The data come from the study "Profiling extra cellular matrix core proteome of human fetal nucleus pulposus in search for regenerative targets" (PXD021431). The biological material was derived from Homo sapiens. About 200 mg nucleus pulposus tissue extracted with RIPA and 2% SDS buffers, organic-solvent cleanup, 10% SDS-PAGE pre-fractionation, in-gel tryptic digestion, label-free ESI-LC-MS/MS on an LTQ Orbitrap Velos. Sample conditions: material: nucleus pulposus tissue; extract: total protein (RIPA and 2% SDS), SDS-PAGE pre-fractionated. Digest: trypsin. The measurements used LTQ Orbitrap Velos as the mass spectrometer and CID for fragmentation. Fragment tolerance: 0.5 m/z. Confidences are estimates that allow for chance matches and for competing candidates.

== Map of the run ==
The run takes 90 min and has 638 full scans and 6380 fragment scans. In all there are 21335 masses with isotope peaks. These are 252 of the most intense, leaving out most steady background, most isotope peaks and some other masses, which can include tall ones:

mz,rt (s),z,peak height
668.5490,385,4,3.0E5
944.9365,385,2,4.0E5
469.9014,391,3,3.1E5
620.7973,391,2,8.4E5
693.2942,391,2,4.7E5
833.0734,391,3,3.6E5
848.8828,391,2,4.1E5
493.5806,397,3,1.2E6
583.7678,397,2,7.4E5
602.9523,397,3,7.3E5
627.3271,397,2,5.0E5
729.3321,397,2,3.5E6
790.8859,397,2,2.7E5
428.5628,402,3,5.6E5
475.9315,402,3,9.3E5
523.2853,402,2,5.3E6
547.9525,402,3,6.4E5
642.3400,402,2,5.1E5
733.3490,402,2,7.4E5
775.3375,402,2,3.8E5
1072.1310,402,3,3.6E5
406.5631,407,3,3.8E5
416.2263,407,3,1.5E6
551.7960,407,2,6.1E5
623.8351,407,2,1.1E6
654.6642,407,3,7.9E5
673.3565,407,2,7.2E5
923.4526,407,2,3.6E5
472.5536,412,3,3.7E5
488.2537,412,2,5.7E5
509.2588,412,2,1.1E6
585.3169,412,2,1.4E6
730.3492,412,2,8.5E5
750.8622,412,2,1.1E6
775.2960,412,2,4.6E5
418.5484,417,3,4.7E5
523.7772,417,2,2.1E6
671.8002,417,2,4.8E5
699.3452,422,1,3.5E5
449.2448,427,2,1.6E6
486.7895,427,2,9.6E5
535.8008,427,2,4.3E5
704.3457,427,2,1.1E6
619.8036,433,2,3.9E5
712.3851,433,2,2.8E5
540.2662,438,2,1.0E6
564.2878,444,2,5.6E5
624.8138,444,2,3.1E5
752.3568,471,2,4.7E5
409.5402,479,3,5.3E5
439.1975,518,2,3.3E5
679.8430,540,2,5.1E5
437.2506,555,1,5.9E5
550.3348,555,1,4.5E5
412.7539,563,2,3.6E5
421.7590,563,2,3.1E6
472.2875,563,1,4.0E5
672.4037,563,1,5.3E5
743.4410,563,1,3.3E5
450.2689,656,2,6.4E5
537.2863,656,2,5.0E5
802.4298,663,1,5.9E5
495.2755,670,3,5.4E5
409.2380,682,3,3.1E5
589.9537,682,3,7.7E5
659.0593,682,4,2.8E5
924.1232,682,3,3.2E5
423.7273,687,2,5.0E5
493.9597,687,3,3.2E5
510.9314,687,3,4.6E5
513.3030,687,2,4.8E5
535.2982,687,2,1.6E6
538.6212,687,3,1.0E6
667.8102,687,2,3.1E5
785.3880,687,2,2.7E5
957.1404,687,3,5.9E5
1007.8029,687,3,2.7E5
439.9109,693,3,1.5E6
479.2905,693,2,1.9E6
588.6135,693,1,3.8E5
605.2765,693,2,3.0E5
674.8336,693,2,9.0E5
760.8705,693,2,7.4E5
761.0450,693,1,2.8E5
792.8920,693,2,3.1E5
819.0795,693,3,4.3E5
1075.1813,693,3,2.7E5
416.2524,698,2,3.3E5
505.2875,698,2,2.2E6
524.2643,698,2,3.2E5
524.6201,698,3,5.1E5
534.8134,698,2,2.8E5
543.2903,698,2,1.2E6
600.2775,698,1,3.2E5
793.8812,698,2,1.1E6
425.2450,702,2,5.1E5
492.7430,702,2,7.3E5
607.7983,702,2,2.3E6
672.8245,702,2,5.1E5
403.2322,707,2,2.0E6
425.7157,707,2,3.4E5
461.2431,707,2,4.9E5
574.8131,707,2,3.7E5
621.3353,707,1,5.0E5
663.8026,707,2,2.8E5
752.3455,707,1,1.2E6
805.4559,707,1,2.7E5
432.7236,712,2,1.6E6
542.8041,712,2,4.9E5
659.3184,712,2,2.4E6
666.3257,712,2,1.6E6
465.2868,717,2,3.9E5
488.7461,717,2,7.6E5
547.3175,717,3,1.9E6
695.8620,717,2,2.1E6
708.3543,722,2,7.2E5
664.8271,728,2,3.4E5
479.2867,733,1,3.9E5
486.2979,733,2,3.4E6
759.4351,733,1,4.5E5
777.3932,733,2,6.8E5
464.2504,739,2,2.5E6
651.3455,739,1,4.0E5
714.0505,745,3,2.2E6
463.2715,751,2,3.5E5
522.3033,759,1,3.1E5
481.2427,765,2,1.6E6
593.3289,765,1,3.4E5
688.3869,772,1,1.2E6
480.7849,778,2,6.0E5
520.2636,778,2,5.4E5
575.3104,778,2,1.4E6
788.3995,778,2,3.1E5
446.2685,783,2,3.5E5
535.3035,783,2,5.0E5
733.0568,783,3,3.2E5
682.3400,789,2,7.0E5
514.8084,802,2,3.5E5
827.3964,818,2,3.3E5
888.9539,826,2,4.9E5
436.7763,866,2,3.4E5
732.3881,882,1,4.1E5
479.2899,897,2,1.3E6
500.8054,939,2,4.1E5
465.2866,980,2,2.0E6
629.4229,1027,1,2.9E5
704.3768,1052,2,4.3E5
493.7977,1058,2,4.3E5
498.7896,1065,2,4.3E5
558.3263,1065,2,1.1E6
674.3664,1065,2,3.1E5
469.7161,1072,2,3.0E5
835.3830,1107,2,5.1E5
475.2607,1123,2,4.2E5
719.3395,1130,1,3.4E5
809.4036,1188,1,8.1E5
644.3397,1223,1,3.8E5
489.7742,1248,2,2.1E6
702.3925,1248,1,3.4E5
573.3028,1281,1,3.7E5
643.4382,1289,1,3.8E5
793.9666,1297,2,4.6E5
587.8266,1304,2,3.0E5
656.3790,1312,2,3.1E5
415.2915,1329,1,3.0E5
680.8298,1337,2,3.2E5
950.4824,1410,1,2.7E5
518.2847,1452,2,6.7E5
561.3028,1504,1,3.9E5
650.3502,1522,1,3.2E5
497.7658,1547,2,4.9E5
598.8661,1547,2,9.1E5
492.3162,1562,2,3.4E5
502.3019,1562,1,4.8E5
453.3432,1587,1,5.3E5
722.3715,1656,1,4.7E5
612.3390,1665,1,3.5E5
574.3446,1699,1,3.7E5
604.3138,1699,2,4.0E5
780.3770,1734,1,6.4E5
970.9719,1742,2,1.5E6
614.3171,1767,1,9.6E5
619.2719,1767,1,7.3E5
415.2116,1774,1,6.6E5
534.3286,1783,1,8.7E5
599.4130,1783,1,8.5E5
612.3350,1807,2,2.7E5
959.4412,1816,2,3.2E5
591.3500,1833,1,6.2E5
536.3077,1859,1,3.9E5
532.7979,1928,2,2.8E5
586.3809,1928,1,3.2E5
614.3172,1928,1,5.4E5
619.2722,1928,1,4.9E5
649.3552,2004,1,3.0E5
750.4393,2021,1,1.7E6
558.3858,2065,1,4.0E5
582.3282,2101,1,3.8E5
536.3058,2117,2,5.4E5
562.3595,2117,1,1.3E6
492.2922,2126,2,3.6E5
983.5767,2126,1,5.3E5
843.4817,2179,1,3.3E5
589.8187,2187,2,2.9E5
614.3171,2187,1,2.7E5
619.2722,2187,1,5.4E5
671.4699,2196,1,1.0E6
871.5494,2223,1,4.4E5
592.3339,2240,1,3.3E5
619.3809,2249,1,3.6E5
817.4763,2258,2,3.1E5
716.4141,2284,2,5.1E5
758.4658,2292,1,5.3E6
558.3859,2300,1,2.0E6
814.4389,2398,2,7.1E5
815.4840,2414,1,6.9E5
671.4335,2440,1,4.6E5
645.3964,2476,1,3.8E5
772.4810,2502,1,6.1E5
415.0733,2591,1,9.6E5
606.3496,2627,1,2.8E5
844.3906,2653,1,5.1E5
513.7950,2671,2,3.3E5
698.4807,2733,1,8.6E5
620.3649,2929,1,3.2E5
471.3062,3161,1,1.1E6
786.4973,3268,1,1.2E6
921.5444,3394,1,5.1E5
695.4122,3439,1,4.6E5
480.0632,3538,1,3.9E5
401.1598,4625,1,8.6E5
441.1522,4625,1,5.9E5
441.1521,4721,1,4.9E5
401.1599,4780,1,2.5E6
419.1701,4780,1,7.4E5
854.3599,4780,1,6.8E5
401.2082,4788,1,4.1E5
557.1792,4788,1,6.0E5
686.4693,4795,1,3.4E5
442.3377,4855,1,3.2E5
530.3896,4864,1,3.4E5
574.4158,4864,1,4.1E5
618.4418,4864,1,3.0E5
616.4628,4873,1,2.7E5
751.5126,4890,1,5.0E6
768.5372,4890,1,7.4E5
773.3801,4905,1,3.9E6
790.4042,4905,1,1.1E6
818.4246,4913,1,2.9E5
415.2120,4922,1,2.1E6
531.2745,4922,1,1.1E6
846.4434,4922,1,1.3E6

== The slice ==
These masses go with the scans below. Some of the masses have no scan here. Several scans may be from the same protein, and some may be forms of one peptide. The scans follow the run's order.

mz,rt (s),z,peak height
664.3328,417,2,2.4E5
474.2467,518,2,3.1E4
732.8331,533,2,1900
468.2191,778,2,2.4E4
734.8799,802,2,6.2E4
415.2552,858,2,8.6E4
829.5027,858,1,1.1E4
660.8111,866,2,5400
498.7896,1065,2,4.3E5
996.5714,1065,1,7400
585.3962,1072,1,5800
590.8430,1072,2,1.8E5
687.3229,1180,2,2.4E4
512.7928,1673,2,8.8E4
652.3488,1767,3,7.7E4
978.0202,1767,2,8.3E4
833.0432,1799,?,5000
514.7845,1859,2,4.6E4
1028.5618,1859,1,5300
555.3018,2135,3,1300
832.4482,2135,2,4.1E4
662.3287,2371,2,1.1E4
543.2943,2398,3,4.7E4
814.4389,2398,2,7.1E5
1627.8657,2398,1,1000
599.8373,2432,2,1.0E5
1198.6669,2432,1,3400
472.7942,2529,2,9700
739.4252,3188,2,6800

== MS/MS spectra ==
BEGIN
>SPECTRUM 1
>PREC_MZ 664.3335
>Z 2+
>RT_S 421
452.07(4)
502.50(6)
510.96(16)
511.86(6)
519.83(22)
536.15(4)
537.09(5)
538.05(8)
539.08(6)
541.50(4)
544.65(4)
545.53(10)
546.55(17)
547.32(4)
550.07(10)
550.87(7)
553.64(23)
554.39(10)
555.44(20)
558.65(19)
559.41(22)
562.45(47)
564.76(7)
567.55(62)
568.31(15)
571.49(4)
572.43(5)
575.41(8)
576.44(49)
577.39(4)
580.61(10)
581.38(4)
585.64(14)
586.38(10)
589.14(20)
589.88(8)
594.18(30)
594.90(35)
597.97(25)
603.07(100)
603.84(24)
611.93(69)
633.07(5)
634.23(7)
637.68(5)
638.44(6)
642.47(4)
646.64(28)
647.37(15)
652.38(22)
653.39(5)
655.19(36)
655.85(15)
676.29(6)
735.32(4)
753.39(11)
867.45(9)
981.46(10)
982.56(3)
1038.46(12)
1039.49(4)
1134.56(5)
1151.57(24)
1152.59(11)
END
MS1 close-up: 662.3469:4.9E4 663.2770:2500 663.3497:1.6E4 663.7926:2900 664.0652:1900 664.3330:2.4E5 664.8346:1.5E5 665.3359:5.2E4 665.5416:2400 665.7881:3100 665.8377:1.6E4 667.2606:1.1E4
Shortlist: {"LSHNSLTNNGLAS": "99%"}
Source protein: Fibromodulin (FMOD, Q06828)
Fragment annotation: b4 452.07 | y6 575.41 | b11++ 576.44 | b12++ 611.93 | b6-H2O 634.23 | b6 652.38 | b6 isotope 653.39 | p-H2O++ 655.19 | y7 676.29 | b7-H2O 735.32 | b7 753.39 | b8 867.45 | b9 981.46 | b9 isotope 982.56 | b10 1038.46 | b10 isotope 1039.49 | b11-NH3 1134.56 | b11 1151.57 | b11 isotope 1152.59

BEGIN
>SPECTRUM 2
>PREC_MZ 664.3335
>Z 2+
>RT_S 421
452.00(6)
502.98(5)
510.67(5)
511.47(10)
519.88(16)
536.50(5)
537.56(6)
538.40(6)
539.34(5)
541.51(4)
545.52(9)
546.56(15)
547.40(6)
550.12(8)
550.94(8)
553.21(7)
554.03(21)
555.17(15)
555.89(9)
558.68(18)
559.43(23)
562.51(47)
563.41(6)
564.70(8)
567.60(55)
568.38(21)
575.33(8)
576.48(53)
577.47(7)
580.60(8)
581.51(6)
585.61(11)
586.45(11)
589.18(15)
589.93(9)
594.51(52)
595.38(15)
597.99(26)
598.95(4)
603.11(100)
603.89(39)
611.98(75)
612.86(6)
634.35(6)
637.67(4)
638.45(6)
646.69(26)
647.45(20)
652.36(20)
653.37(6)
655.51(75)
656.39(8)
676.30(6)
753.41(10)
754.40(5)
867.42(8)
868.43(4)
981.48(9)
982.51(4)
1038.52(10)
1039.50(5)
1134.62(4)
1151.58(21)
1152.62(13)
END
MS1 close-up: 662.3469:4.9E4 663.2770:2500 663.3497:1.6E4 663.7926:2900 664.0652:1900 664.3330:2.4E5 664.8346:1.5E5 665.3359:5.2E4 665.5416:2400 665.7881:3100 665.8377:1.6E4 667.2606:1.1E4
Same precursor as scan 1 and at about the same time. Shared peaks include that scan's b8, b9, b10, b11, b11++, b12++, y6 and y7.
Shortlist: {"LSHNSLTNNGLAS": "99%"}
Source protein: Fibromodulin (FMOD, Q06828)
Fragment annotation: b10++ 519.88 | y6 575.33 | b11++ 576.48 | b12++ 611.98 | b6-H2O 634.35 | b6 652.36 | b6 isotope 653.37 | p-H2O++ 655.51 | y7 676.30 | b7 753.41 | b7 isotope 754.40 | b8 867.42 | b8 isotope 868.43 | b9 981.48 | b9 isotope 982.51 | b10 1038.52 | b10 isotope 1039.50 | b11-NH3 1134.62 | b11 1151.58 | b11 isotope 1152.62

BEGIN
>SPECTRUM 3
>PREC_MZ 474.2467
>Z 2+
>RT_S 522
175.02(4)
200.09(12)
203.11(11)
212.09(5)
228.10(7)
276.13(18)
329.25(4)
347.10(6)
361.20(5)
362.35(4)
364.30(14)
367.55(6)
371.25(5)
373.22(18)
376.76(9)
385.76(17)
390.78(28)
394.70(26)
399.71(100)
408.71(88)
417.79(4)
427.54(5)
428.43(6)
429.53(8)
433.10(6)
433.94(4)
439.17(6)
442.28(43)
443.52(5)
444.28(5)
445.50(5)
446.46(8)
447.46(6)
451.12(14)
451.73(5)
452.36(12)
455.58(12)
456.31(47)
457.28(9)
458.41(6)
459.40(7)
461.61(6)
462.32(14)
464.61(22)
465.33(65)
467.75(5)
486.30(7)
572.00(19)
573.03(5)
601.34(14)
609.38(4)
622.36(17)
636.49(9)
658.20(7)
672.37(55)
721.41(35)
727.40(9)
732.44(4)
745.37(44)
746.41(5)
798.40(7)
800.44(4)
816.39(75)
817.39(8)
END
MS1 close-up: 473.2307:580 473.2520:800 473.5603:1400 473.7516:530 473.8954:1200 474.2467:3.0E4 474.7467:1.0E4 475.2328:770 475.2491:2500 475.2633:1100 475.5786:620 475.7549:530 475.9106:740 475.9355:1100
Shortlist: {"M(ox)KPLDGSAL": "99%"}
Source protein: Collagen alpha-3(VI) chain (COL6A3, P12111)
Fragment annotation: y2 203.11 | b2 276.13 | y4-H2O 329.25 | b3 373.22 | b8++ 408.71 | y5-H2O 444.28 | y5 462.32 | p-H2O++ 465.33 | b4 486.30 | b5 601.34 | y7 672.37 | b7-H2O 727.40 | b7 745.37 | b7 isotope 746.41 | b8-H2O 798.40 | y8 800.44 | b8 816.39 | b8 isotope 817.39

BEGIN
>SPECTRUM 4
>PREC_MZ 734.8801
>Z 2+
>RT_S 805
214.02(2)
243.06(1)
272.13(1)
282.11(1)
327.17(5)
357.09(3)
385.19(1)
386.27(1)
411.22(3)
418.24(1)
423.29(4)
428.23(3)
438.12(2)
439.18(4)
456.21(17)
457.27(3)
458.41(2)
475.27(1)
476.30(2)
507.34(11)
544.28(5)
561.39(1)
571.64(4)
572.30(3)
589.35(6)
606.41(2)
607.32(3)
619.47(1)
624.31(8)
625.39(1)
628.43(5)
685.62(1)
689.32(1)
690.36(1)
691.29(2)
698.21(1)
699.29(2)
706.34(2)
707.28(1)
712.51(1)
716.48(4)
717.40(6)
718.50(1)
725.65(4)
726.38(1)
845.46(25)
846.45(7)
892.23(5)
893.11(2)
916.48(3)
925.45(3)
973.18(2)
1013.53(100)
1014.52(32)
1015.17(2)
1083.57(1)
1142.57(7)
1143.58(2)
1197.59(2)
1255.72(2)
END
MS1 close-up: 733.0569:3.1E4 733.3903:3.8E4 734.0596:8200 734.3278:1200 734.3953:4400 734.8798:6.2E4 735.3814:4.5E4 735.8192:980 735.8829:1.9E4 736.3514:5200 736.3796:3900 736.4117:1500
Shortlist: {"VNLEPAPGFSANPR": "99%"}
Source protein: Cartilage intermediate layer protein 2 (CILP2, Q8IUL8)
Fragment annotation: y2 272.13 | b3 327.17 | y8++ 423.29 | a4 428.23 | b4-NH3 439.18 | b4 456.21 | y4 457.27 | y10++ 507.34 | y5 544.28 | b6-NH3 607.32 | b6 624.31 | b6 isotope 625.39 | y12++ 628.43 | y8 845.46 | y8 isotope 846.45 | y9 916.48 | b9 925.45 | y10 1013.53 | y10 isotope 1014.52 | b11 1083.57 | y11 1142.57 | y11 isotope 1143.58 | b12 1197.59 | y12 1255.72

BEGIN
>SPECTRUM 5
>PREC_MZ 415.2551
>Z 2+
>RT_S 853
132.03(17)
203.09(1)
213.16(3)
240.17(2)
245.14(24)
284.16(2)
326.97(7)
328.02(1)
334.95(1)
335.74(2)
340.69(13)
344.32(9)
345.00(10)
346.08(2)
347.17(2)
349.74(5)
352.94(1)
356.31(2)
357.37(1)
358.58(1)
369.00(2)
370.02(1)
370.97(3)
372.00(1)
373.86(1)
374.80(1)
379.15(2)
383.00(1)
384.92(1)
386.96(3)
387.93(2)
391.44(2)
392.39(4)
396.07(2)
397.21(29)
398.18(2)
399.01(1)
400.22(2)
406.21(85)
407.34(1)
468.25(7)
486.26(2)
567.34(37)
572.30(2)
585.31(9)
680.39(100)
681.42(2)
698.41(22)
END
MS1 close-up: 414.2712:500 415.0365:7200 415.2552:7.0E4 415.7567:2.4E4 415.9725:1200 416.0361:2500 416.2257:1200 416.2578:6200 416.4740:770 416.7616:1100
Shortlist: {"EKEVVLL": "98%"}
Source protein: Aggrecan core protein (ACAN, P16112) (or a close relative)
Fragment annotation: y1 132.03 | y2 245.14 | b6-H2O++ 340.69 | y3 344.32 | b6++ 349.74 | b3-H2O 369.00 | p-H2O++ 406.21 | b4-H2O 468.25 | b5-H2O 567.34 | y5 572.30 | b5 585.31 | b6-H2O 680.39 | b6 698.41

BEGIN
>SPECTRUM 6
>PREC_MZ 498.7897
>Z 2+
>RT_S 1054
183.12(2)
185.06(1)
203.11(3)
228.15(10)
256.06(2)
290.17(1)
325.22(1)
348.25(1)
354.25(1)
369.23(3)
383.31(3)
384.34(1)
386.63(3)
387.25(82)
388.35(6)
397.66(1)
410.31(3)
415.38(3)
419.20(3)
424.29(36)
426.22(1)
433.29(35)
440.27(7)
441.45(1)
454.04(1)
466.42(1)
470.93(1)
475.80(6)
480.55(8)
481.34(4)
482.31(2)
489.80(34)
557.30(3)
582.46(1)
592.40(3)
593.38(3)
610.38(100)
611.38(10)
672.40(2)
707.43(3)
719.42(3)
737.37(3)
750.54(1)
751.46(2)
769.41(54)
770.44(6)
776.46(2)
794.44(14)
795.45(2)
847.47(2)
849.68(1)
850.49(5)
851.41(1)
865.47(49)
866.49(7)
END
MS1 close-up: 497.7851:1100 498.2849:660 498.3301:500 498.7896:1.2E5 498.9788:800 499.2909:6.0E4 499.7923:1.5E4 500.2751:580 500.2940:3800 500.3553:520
Shortlist: {"KVPDGLPSAL": "99%"}
Source protein: Fibromodulin (FMOD, Q06828)
Fragment annotation: y2 203.11 | b2 228.15 | y3 290.17 | y4-H2O 369.23 | y4 387.25 | y4 isotope 388.35 | b9++ 433.29 | b4 440.27 | b4 isotope 441.45 | p-H2O++ 489.80 | y6 557.30 | b6-H2O 592.40 | b6-NH3 593.38 | b6 610.38 | b6 isotope 611.38 | y7 672.40 | b7 707.43 | y8-H2O 751.46 | y8 769.41 | y8 isotope 770.44 | b8 794.44 | b8 isotope 795.45 | y9-H2O 850.49 | y9-H2O isotope 851.41 | b9 865.47 | b9 isotope 866.49

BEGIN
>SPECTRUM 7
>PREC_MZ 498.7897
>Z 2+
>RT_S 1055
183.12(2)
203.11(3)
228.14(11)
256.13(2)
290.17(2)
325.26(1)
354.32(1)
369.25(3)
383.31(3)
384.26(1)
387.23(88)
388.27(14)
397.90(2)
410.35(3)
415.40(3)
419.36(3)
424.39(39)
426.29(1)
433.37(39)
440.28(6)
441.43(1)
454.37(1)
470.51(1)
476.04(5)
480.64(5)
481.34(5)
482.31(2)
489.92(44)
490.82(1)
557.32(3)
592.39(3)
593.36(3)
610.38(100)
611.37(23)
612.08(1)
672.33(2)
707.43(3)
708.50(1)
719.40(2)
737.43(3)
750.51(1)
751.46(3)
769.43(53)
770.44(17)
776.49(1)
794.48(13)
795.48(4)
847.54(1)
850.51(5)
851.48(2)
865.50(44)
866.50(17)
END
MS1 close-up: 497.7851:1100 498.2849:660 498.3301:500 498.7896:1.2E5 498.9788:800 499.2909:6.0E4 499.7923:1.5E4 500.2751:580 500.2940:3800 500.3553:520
Same precursor as scan 6 and at about the same time. Shared peaks include that scan's b9, b9++, y2, y3, y4, y6, y7 and y8.
Shortlist: {"KVPDGLPSAL": "99%"}
Source protein: Fibromodulin (FMOD, Q06828)
Fragment annotation: y2 203.11 | b2 228.14 | y3 290.17 | y4-H2O 369.25 | y4 387.23 | y4 isotope 388.27 | b9++ 433.37 | b4 440.28 | b4 isotope 441.43 | p-H2O++ 489.92 | y6 557.32 | b6-H2O 592.39 | b6-NH3 593.36 | b6 610.38 | b6 isotope 611.37 | y7 672.33 | b7 707.43 | b7 isotope 708.50 | y8-H2O 751.46 | y8 769.43 | y8 isotope 770.44 | b8 794.48 | b8 isotope 795.48 | y9-H2O 850.51 | y9-H2O isotope 851.48 | b9 865.50 | b9 isotope 866.50

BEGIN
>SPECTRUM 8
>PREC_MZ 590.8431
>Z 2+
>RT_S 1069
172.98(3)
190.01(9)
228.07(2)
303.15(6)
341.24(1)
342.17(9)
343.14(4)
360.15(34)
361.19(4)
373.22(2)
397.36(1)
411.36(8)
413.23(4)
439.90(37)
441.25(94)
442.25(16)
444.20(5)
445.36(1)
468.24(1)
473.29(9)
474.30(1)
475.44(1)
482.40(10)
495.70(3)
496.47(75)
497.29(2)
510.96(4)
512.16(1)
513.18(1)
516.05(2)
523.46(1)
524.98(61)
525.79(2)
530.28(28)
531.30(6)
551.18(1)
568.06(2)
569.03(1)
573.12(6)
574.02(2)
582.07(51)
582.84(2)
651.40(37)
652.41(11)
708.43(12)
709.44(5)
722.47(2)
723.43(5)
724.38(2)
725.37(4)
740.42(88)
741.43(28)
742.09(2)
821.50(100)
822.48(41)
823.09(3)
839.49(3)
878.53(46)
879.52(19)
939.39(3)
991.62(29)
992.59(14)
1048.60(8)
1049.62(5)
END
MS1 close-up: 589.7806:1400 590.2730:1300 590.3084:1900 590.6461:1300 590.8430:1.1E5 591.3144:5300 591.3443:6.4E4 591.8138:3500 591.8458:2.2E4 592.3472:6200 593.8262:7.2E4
Shortlist: {"RGGAVPIGIGIGN": "99%"}
Source protein: Collagen alpha-3(VI) chain (COL6A3, P12111)
Fragment annotation: y2-NH3 172.98 | y2 190.01 | y3 303.15 | b4 342.17 | y4 360.15 | y4 isotope 361.19 | b9++ 411.36 | a5 413.23 | b10++ 439.90 | b5 441.25 | b5 isotope 442.25 | y5 473.29 | y5 isotope 474.30 | b11++ 496.47 | b12++ 524.98 | y6 530.28 | y6 isotope 531.30 | p-H2O++ 582.07 | b7 651.40 | b7 isotope 652.41 | b8 708.43 | b8 isotope 709.44 | y8-NH3 723.43 | y8-NH3 isotope 724.38 | y8 740.42 | y8 isotope 741.43 | b9 821.50 | b9 isotope 822.48 | y9 839.49 | b10 878.53 | b10 isotope 879.52 | b11 991.62 | b11 isotope 992.59 | b12 1048.60 | b12 isotope 1049.62

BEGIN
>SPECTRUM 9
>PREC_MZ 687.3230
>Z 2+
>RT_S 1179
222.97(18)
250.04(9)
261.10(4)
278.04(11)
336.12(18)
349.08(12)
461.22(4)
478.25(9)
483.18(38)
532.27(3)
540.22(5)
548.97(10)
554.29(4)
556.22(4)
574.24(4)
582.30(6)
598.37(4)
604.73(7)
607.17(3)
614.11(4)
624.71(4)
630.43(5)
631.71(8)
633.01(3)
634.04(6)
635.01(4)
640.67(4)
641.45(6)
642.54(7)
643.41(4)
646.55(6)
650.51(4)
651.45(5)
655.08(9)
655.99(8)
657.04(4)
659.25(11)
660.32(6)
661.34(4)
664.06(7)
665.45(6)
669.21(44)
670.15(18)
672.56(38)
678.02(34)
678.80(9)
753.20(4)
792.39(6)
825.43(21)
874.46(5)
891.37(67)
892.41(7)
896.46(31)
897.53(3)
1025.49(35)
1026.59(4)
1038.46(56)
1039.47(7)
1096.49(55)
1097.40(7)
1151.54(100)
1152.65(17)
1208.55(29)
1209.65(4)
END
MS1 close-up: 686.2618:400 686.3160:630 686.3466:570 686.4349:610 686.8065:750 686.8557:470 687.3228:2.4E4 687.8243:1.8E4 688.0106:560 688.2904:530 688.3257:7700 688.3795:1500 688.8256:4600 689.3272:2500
Shortlist: {"NYAEAKDVFLGM(ox)": "99%"}
Source protein: Albumin (ALB, P02768)
Fragment annotation: y2 222.97 | a2 250.04 | b2-NH3 261.10 | b2 278.04 | y3 336.12 | b3 349.08 | b4-NH3 461.22 | b4 478.25 | y4 483.18 | b5-NH3 532.27 | y10++ 548.97 | y5 582.30 | y11++ 630.43 | b6-H2O 659.25 | p-H2O++ 678.02 | b7 792.39 | y7 825.43 | b8-NH3 874.46 | b8 891.37 | b8 isotope 892.41 | y8 896.46 | y8 isotope 897.53 | y9 1025.49 | y9 isotope 1026.59 | b9 1038.46 | b9 isotope 1039.47 | y10 1096.49 | y10 isotope 1097.40 | b10 1151.54 | b10 isotope 1152.65 | b11 1208.55 | b11 isotope 1209.65

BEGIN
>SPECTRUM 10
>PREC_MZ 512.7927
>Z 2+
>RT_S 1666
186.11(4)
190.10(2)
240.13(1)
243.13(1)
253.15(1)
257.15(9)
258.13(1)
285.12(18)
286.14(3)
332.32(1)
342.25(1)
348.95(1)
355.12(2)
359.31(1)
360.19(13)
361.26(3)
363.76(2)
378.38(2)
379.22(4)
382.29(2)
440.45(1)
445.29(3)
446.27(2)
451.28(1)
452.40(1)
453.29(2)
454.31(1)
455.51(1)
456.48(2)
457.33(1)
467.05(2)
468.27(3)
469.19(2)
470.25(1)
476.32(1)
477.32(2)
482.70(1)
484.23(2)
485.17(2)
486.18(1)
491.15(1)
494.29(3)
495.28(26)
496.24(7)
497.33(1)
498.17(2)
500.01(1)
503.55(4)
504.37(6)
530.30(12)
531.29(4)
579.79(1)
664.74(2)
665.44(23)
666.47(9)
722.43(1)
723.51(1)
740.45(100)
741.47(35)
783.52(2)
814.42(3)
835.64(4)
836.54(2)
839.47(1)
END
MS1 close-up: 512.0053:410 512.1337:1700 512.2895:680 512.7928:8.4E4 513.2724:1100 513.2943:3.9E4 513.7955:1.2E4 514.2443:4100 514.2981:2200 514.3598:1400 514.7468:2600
Relative to scan 8, the neutral mass is about 156.10 Da lighter. Shared peaks include scan 8's y4, y6 and y8. Shifted by that mass: scan 8's b4 to 186.11 (b3 here), b5 to 285.12 (b4 here), b7 to 495.28 (b6 here), b9 to 665.44 (b8 here), b11 to 835.64 (b10 here).
Shortlist: {"GGAVPIGIGIGN": "99%"}
Source protein: Collagen alpha-3(VI) chain (COL6A3, P12111)
Fragment annotation: b3 186.11 | a4 257.15 | b4 285.12 | y4 360.19 | y4 isotope 361.26 | b6 495.28 | b6 isotope 496.24 | y6 530.30 | y6 isotope 531.29 | b8 665.44 | b8 isotope 666.47 | y8 740.45 | y8 isotope 741.47 | b10 835.64 | b10 isotope 836.54

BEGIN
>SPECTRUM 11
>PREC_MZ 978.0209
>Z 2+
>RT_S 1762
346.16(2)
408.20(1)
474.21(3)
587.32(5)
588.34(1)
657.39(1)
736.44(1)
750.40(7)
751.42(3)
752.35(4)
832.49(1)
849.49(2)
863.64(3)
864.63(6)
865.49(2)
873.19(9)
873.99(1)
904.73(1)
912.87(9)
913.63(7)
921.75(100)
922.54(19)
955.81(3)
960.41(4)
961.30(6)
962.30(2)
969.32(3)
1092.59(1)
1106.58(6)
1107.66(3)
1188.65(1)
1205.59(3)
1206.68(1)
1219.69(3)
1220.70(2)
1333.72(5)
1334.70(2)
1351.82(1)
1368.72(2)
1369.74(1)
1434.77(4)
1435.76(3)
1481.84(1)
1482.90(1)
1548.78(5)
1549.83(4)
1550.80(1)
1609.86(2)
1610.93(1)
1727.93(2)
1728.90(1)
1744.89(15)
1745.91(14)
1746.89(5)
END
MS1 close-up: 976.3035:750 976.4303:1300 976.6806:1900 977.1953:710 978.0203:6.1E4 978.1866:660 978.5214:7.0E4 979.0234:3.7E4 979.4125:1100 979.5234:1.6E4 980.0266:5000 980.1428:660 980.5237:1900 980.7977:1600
Shortlist: {"IPPVNTNLENLYLQGNR": "99%"}
Source protein: Fibromodulin (FMOD, Q06828)
Fragment annotation: y3 346.16 | y4 474.21 | y5 587.32 | y5 isotope 588.34 | b7 736.44 | y6 750.40 | y6 isotope 751.42 | b8-NH3 832.49 | b8 849.49 | y7 863.64 | y15++ 873.19 | y16-H2O++ or y16-NH3++ 912.87 | y16++ 921.75 | b10 1092.59 | y9 1106.58 | y9 isotope 1107.66 | b11-NH3 1188.65 | b11 1205.59 | b11 isotope 1206.68 | y10 1219.69 | y10 isotope 1220.70 | y11 1333.72 | y11 isotope 1334.70 | b12 1368.72 | b12 isotope 1369.74 | y12 1434.77 | y12 isotope 1435.76 | b13 1481.84 | b13 isotope 1482.90 | y13 1548.78 | y13 isotope 1549.83 | b14 1609.86 | b14 isotope 1610.93 | y15 1744.89 | y15 isotope 1745.91

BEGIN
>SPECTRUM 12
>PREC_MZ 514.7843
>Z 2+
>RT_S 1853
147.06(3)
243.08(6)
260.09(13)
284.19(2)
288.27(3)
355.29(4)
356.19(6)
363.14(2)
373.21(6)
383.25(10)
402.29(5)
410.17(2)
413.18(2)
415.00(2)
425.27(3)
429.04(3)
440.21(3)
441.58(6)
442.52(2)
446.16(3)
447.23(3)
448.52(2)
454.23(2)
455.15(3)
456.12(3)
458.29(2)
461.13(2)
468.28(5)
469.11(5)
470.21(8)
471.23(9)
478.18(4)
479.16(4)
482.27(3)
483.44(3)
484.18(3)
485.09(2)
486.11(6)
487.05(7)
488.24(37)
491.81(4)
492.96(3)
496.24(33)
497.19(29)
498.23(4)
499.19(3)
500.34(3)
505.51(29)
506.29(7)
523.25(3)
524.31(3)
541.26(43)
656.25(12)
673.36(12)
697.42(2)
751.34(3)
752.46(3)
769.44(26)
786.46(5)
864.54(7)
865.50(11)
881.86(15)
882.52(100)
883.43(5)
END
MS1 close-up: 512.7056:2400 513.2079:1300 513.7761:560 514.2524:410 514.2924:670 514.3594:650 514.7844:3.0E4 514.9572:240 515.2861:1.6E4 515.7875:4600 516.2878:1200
Shortlist: {"LEIGQDLIQ": "99%"}
Source protein: Collagen alpha-3(VI) chain (COL6A3, P12111)
Fragment annotation: y1 147.06 | y2 260.09 | y3-H2O 355.29 | y3 373.21 | b4 413.18 | y4-H2O 470.21 | y4-NH3 471.23 | y4 488.24 | p-H2O++ 505.51 | b5-H2O 523.25 | b5-NH3 524.31 | b5 541.26 | b6 656.25 | y6 673.36 | b7-H2O 751.34 | b7 769.44 | y7 786.46 | b8-H2O 864.54 | b8-NH3 865.50 | b8 882.52 | b8 isotope 883.43

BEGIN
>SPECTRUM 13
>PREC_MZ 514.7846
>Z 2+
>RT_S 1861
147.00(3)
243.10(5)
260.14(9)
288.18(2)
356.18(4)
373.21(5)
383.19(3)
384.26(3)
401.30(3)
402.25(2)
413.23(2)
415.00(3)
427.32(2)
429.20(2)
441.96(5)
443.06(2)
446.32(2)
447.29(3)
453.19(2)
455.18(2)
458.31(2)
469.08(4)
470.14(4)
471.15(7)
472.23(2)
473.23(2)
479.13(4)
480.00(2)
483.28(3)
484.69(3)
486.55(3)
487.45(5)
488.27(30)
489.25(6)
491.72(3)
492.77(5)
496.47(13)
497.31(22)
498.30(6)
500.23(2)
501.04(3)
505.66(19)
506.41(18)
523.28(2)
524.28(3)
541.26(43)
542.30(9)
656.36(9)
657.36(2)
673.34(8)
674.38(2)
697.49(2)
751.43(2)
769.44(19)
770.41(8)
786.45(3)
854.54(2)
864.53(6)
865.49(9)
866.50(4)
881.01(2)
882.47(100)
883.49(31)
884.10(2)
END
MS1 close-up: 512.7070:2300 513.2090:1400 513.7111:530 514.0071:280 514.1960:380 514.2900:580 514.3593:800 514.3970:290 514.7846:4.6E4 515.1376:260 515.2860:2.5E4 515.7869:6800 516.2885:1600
The same precursor as scan 12 and at about the same time. The peaks in common include scan 12's b7, b8, y1, y2, y3, y4, y6 and y7.
Shortlist: {"LEIGQDLIQ": "99%"}
Source protein: Collagen alpha-3(VI) chain (COL6A3, P12111)
Fragment annotation: y1 147.00 | y2 260.14 | y3 373.21 | b4 413.23 | y4-H2O 470.14 | y4-NH3 471.15 | y4-NH3 isotope 472.23 | y4 488.27 | y4 isotope 489.25 | p-H2O++ 505.66 | b5-H2O 523.28 | b5-NH3 524.28 | b5 541.26 | b5 isotope 542.30 | b6 656.36 | b6 isotope 657.36 | y6 673.34 | y6 isotope 674.38 | b7 769.44 | b7 isotope 770.41 | y7 786.45 | b8-H2O 864.53 | b8-NH3 865.49 | b8-NH3 isotope 866.50 | b8 882.47 | b8 isotope 883.49

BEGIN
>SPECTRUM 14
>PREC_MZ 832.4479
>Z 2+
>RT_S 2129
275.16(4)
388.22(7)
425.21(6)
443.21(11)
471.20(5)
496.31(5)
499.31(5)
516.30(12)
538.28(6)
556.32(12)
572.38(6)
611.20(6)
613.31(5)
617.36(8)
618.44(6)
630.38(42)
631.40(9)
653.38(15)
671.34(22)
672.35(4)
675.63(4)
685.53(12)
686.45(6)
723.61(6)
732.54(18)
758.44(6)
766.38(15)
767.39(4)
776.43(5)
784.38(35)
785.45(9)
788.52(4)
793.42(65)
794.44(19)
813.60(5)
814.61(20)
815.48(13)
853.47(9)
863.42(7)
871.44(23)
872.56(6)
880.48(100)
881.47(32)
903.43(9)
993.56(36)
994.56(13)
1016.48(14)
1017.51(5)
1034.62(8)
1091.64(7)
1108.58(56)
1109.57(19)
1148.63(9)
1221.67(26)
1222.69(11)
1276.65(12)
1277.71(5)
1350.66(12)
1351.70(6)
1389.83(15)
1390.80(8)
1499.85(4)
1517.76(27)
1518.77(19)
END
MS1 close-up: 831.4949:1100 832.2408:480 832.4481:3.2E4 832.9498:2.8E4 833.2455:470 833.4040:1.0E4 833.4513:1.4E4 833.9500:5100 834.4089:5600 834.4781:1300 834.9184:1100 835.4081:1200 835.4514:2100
Shortlist: {"SLLELDLSYNQLQK": "99%"}
Source protein: Fibromodulin (FMOD, Q06828)
Fragment annotation: y2 275.16 | y3 388.22 | b4-H2O 425.21 | b4 443.21 | y4-NH3 499.31 | y4 516.30 | b5-H2O 538.28 | b5 556.32 | y5-NH3 613.31 | y5 630.38 | y5 isotope 631.40 | b6-H2O 653.38 | b6 671.34 | b6 isotope 672.35 | y12++ 732.54 | b7-H2O 766.38 | b7-H2O isotope 767.39 | y6-NH3 776.43 | b7 784.38 | b7 isotope 785.45 | y6 793.42 | y6 isotope 794.44 | b8-H2O 853.47 | y7-NH3 863.42 | b8 871.44 | b8 isotope 872.56 | y7 880.48 | y7 isotope 881.47 | y8 993.56 | y8 isotope 994.56 | b9-H2O 1016.48 | b9-H2O isotope 1017.51 | b9 1034.62 | y9-NH3 1091.64 | y9 1108.58 | y9 isotope 1109.57 | b10 1148.63 | y10 1221.67 | y10 isotope 1222.69 | b11 1276.65 | b11 isotope 1277.71 | y11 1350.66 | y11 isotope 1351.70 | b12 1389.83 | b12 isotope 1390.80 | b13-H2O 1499.85 | b13 1517.76 | b13 isotope 1518.77

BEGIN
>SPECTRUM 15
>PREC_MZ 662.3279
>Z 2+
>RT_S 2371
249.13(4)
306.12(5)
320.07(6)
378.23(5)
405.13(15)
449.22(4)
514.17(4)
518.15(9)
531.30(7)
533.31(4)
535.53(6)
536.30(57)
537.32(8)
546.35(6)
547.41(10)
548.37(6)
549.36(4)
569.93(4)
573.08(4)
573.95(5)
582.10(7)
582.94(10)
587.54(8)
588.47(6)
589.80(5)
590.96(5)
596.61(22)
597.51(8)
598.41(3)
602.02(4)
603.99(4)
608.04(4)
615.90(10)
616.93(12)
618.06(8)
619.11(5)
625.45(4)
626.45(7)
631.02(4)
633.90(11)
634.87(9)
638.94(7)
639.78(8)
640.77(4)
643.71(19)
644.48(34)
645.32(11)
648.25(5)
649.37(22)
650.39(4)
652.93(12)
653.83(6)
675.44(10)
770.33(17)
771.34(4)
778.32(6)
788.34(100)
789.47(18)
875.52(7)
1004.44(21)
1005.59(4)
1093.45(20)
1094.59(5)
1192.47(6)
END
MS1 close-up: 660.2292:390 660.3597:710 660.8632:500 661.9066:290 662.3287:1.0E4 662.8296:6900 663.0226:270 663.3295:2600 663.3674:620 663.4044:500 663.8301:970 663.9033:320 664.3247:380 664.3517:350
Shortlist: {"TFAPEEISAM(ox)VL": "99%"}
Source protein: Endoplasmic reticulum chaperone BiP (HSPA5, P11021)
Fragment annotation: b2 249.13 | b3 320.07 | y3 378.23 | y4 449.22 | y5 536.30 | y5 isotope 537.32 | b5 546.35 | y6 649.37 | y6 isotope 650.39 | b7-H2O 770.33 | b7-H2O isotope 771.34 | y7 778.32 | b7 788.34 | b7 isotope 789.47 | b8 875.52 | y9 1004.44 | y9 isotope 1005.59 | b10 1093.45 | b10 isotope 1094.59 | b11 1192.47

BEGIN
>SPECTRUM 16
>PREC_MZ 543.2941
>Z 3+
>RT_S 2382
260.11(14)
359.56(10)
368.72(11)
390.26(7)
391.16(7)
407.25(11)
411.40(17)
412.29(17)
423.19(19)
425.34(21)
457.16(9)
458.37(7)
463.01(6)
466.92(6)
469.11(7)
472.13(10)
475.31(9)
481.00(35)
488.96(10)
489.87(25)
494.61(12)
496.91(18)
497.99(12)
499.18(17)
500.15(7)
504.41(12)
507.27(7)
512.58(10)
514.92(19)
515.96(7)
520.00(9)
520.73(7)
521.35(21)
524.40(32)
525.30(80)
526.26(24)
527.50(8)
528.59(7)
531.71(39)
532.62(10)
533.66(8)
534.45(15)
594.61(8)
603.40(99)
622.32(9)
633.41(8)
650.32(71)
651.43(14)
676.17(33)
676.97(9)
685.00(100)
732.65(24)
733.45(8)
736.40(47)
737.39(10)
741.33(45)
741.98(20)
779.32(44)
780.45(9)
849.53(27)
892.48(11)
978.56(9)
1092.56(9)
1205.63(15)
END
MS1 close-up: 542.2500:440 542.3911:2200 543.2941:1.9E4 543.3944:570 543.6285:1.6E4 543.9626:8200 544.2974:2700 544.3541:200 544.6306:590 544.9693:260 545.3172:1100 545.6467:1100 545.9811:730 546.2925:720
Against scan 11, the neutral mass is about 327.17 Da lighter. Recurring here: that scan's b7, b8, b10 and b11. Shifted by that mass: that scan's y5 to 260.11 (y2 here), y6 to 423.19 (y3 here), y9 to 779.32 (y6 here), y10 to 892.48 (y7 here).
Shortlist: {"IPPVNTNLENLYLQ": "99%"}
Source protein: Fibromodulin (FMOD, Q06828)
Fragment annotation: y2 260.11 | b7++ 368.72 | b4-NH3 390.26 | b4 407.25 | y3 423.19 | b8++ 425.34 | b9-H2O++ 481.00 | b9++ 489.87 | b5 521.35 | b11++ 603.40 | b6 622.32 | y5-NH3 633.41 | y5 650.32 | y5 isotope 651.43 | b12-H2O++ 676.17 | b12++ 685.00 | b7 736.40 | b7 isotope 737.39 | b13++ 741.33 | y6 779.32 | y6 isotope 780.45 | b8 849.53 | y7 892.48 | b9 978.56 | b10 1092.56 | b11 1205.63

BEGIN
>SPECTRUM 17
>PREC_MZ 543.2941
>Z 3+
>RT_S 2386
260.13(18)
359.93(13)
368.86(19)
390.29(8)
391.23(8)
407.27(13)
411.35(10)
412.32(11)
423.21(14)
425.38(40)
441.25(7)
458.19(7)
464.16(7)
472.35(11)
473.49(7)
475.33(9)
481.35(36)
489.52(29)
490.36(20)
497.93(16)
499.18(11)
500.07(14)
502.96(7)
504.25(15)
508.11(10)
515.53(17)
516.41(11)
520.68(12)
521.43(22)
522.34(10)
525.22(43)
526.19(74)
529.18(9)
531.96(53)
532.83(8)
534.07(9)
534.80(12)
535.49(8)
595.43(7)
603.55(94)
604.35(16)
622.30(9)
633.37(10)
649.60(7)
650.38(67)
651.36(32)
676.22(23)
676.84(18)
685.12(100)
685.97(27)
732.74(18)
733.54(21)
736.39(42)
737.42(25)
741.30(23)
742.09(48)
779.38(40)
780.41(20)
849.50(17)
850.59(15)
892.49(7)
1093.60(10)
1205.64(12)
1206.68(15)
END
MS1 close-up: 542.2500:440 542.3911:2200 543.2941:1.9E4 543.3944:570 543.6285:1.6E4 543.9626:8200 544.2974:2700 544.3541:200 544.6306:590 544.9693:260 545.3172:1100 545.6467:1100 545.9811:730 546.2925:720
The same precursor as scan 16 and at about the same time. The peaks in common include that scan's b11++, b12++, b13++, y2, y3, y5, y6 and y7.
Shortlist: {"IPPVNTNLENLYLQ": "99%"}
Source protein: Fibromodulin (FMOD, Q06828)
Fragment annotation: y2 260.13 | b7-H2O++ 359.93 | b7++ 368.86 | b4 407.27 | y3 423.21 | b8++ 425.38 | b5-NH3 504.25 | b5 521.43 | b5 isotope 522.34 | b11++ 603.55 | b6 622.30 | y5 650.38 | y5 isotope 651.36 | b12++ 685.12 | b7 736.39 | b7 isotope 737.42 | b13++ 741.30 | y6 779.38 | y6 isotope 780.41 | b8 849.50 | y7 892.49 | b11 1205.64

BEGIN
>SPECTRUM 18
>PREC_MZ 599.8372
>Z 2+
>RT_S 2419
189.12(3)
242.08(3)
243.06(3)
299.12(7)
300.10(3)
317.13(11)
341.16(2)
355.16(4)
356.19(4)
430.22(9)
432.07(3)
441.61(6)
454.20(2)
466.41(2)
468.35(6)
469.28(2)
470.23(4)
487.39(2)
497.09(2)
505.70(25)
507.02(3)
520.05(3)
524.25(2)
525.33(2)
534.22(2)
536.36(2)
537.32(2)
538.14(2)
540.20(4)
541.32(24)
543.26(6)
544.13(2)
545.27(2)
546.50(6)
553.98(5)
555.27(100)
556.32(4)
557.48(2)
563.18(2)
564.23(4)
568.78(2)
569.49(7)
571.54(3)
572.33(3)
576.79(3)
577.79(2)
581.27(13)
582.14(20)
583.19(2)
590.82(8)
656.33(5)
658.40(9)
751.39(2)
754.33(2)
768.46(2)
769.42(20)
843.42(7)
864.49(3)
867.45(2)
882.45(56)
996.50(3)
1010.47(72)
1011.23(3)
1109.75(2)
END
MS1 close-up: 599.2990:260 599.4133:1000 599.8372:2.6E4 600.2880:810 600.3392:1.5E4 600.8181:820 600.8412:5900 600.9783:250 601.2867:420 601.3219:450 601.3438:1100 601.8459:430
Compared with scan 13, the neutral mass is about 170.11 Da heavier. Shared peaks include that scan's b5, b6, b7 and b8. Shifted by that mass: that scan's y1 to 317.13 (y3 here), y2 to 430.22 (y4 here), y3 to 543.26 (y5 here), y4 to 658.40 (y6 here), y6 to 843.42 (y8 here).
Shortlist: {"LEIGQDLIQVA": "99%"}
Source protein: Collagen alpha-3(VI) chain (COL6A3, P12111)
Fragment annotation: y2 189.12 | b2 243.06 | y3-H2O 299.12 | y3 317.13 | b3 356.19 | y4 430.22 | b5-NH3 524.25 | y5-H2O 525.33 | b5 541.32 | y5 543.26 | y5 isotope 544.13 | p-H2O++ 590.82 | b6 656.33 | y6 658.40 | b7-H2O 751.39 | y7-H2O 768.46 | b7 769.42 | y8 843.42 | b8-H2O 864.49 | b8 882.45 | b9 1010.47

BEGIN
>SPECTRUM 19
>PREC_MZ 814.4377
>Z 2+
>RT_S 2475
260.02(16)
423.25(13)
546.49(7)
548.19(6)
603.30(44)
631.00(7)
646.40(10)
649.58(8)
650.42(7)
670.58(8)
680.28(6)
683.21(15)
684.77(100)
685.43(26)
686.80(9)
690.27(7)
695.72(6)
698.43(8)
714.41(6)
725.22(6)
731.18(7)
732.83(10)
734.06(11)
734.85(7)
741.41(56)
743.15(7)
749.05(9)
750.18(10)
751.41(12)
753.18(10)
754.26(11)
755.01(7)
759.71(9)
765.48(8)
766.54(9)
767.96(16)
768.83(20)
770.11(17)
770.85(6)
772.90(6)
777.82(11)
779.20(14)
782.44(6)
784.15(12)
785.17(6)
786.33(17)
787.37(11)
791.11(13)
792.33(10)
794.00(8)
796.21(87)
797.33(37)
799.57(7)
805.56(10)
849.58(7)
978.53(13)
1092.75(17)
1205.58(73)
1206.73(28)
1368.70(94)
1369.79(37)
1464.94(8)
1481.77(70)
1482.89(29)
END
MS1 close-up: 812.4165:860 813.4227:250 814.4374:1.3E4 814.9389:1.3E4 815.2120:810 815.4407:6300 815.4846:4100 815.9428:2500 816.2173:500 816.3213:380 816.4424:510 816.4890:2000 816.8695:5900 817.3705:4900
The same neutral mass as scan 16, in a different charge state, but 2 min later. Recurring here: that scan's b8, b9, b11, y2 and y3.
Shortlist: {"IPPVNTNLENLYLQ": "90%"}
Source protein: Fibromodulin (FMOD, Q06828)
Fragment annotation: y2 260.02 | y3 423.25 | p-H2O++ 805.56 | b8 849.58 | b9 978.53 | b11 1205.58 | b11 isotope 1206.73 | b12 1368.70 | b12 isotope 1369.79 | b13 1481.77 | b13 isotope 1482.89

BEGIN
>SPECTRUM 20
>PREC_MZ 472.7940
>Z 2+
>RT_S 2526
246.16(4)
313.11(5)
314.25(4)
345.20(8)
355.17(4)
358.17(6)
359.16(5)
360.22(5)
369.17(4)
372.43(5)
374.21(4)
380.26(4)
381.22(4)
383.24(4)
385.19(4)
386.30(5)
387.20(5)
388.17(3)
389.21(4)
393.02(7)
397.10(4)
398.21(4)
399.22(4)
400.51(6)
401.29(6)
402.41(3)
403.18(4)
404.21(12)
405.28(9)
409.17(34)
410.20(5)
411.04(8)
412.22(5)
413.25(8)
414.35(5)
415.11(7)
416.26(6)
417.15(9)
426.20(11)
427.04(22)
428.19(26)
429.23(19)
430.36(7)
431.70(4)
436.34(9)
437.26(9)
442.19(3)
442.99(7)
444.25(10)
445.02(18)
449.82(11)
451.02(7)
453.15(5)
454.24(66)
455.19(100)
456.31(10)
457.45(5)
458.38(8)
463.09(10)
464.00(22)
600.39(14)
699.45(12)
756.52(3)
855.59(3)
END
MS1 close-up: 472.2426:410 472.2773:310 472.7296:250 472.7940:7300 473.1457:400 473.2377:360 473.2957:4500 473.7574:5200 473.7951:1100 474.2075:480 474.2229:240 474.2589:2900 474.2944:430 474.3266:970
Shortlist: {"LLPYIVGVA": "80%"}
Source protein: Collagen alpha-3(VI) chain (COL6A3, P12111), if the peptide is right
Fragment annotation: y3 246.16 | y4 345.20 | y5 458.38 | p-H2O++ 464.00 | b5 600.39 | b6 699.45 | b7 756.52 | b8 855.59

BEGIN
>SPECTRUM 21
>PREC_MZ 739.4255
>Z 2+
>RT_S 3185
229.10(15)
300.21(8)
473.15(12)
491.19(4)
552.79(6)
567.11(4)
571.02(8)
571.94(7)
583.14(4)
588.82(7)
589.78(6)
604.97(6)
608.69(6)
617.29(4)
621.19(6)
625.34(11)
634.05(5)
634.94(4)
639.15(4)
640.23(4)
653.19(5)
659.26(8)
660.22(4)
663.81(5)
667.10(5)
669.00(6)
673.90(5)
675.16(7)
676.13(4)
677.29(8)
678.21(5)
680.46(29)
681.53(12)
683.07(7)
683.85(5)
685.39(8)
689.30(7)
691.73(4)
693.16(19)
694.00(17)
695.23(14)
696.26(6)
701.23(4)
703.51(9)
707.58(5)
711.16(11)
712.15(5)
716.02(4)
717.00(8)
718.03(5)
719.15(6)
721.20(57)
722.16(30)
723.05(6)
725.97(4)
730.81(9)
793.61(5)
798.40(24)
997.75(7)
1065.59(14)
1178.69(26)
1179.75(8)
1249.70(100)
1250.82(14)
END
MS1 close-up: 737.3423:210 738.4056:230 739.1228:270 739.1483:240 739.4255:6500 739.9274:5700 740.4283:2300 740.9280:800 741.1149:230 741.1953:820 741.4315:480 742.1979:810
Shortlist: {"AAPLQGM(ox)LPGLLAPL": "85%", "AAP(ox)LQGMLPGLLAPL": "10%"}
The doubt is over which residue is modified.
Source protein: Collagen alpha-3(VI) chain (COL6A3, P12111)
Fragment annotation under the best match: y2 229.10 | y3 300.21 | y7 680.46 | y7 isotope 681.53 | b7 685.39 | y8 793.61 | b8 798.40 | b11 1065.59 | b12 1178.69 | b12 isotope 1179.75 | b13 1249.70 | b13 isotope 1250.82

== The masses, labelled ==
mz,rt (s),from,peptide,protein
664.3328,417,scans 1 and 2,LSHNSLTNNGLAS,FMOD
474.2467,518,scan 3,M(ox)KPLDGSAL,COL6A3
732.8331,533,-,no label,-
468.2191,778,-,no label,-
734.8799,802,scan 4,VNLEPAPGFSANPR,CILP2
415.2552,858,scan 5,EKEVVLL,ACAN (or a close relative)
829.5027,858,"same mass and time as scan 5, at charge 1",EKEVVLL,ACAN (or a close relative)
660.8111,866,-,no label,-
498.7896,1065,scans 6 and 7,KVPDGLPSAL,FMOD
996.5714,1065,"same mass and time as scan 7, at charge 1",KVPDGLPSAL,FMOD
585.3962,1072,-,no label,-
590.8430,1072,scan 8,RGGAVPIGIGIGN,COL6A3
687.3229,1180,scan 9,NYAEAKDVFLGM(ox),ALB
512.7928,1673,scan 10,GGAVPIGIGIGN,COL6A3
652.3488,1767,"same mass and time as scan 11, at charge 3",IPPVNTNLENLYLQGNR,FMOD
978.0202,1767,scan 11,IPPVNTNLENLYLQGNR,FMOD
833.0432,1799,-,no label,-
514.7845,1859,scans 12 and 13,LEIGQDLIQ,COL6A3
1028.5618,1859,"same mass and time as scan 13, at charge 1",LEIGQDLIQ,COL6A3
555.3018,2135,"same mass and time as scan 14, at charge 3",SLLELDLSYNQLQK,FMOD
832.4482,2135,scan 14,SLLELDLSYNQLQK,FMOD
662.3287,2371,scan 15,TFAPEEISAM(ox)VL,HSPA5
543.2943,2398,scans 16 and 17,IPPVNTNLENLYLQ,FMOD
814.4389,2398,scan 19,IPPVNTNLENLYLQ,FMOD
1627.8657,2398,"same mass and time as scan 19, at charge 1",IPPVNTNLENLYLQ,FMOD
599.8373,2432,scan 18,LEIGQDLIQVA,COL6A3
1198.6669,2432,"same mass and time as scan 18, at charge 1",LEIGQDLIQVA,COL6A3
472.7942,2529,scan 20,LLPYIVGVA (uncertain),"COL6A3, if the peptide is right"
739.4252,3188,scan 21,AAPLQGM(ox)LPGLLAPL (site uncertain),COL6A3

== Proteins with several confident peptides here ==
- Scans 1, 2, 6, 7, 11, 14, 16, 17 and 19: 5 peptides of Fibromodulin (FMOD, Q06828). These scans cover residues 237-246, 275-287 and 294-324 of its 376 residues.
- Scans 3, 8, 10, 12, 13, 18 and 21: 6 peptides of Collagen alpha-3(VI) chain (COL6A3, P12111). These scans cover residues 475-485, 515-523, 610-624 and 1157-1169 of its 3177 residues. Scan 20 may belong here too.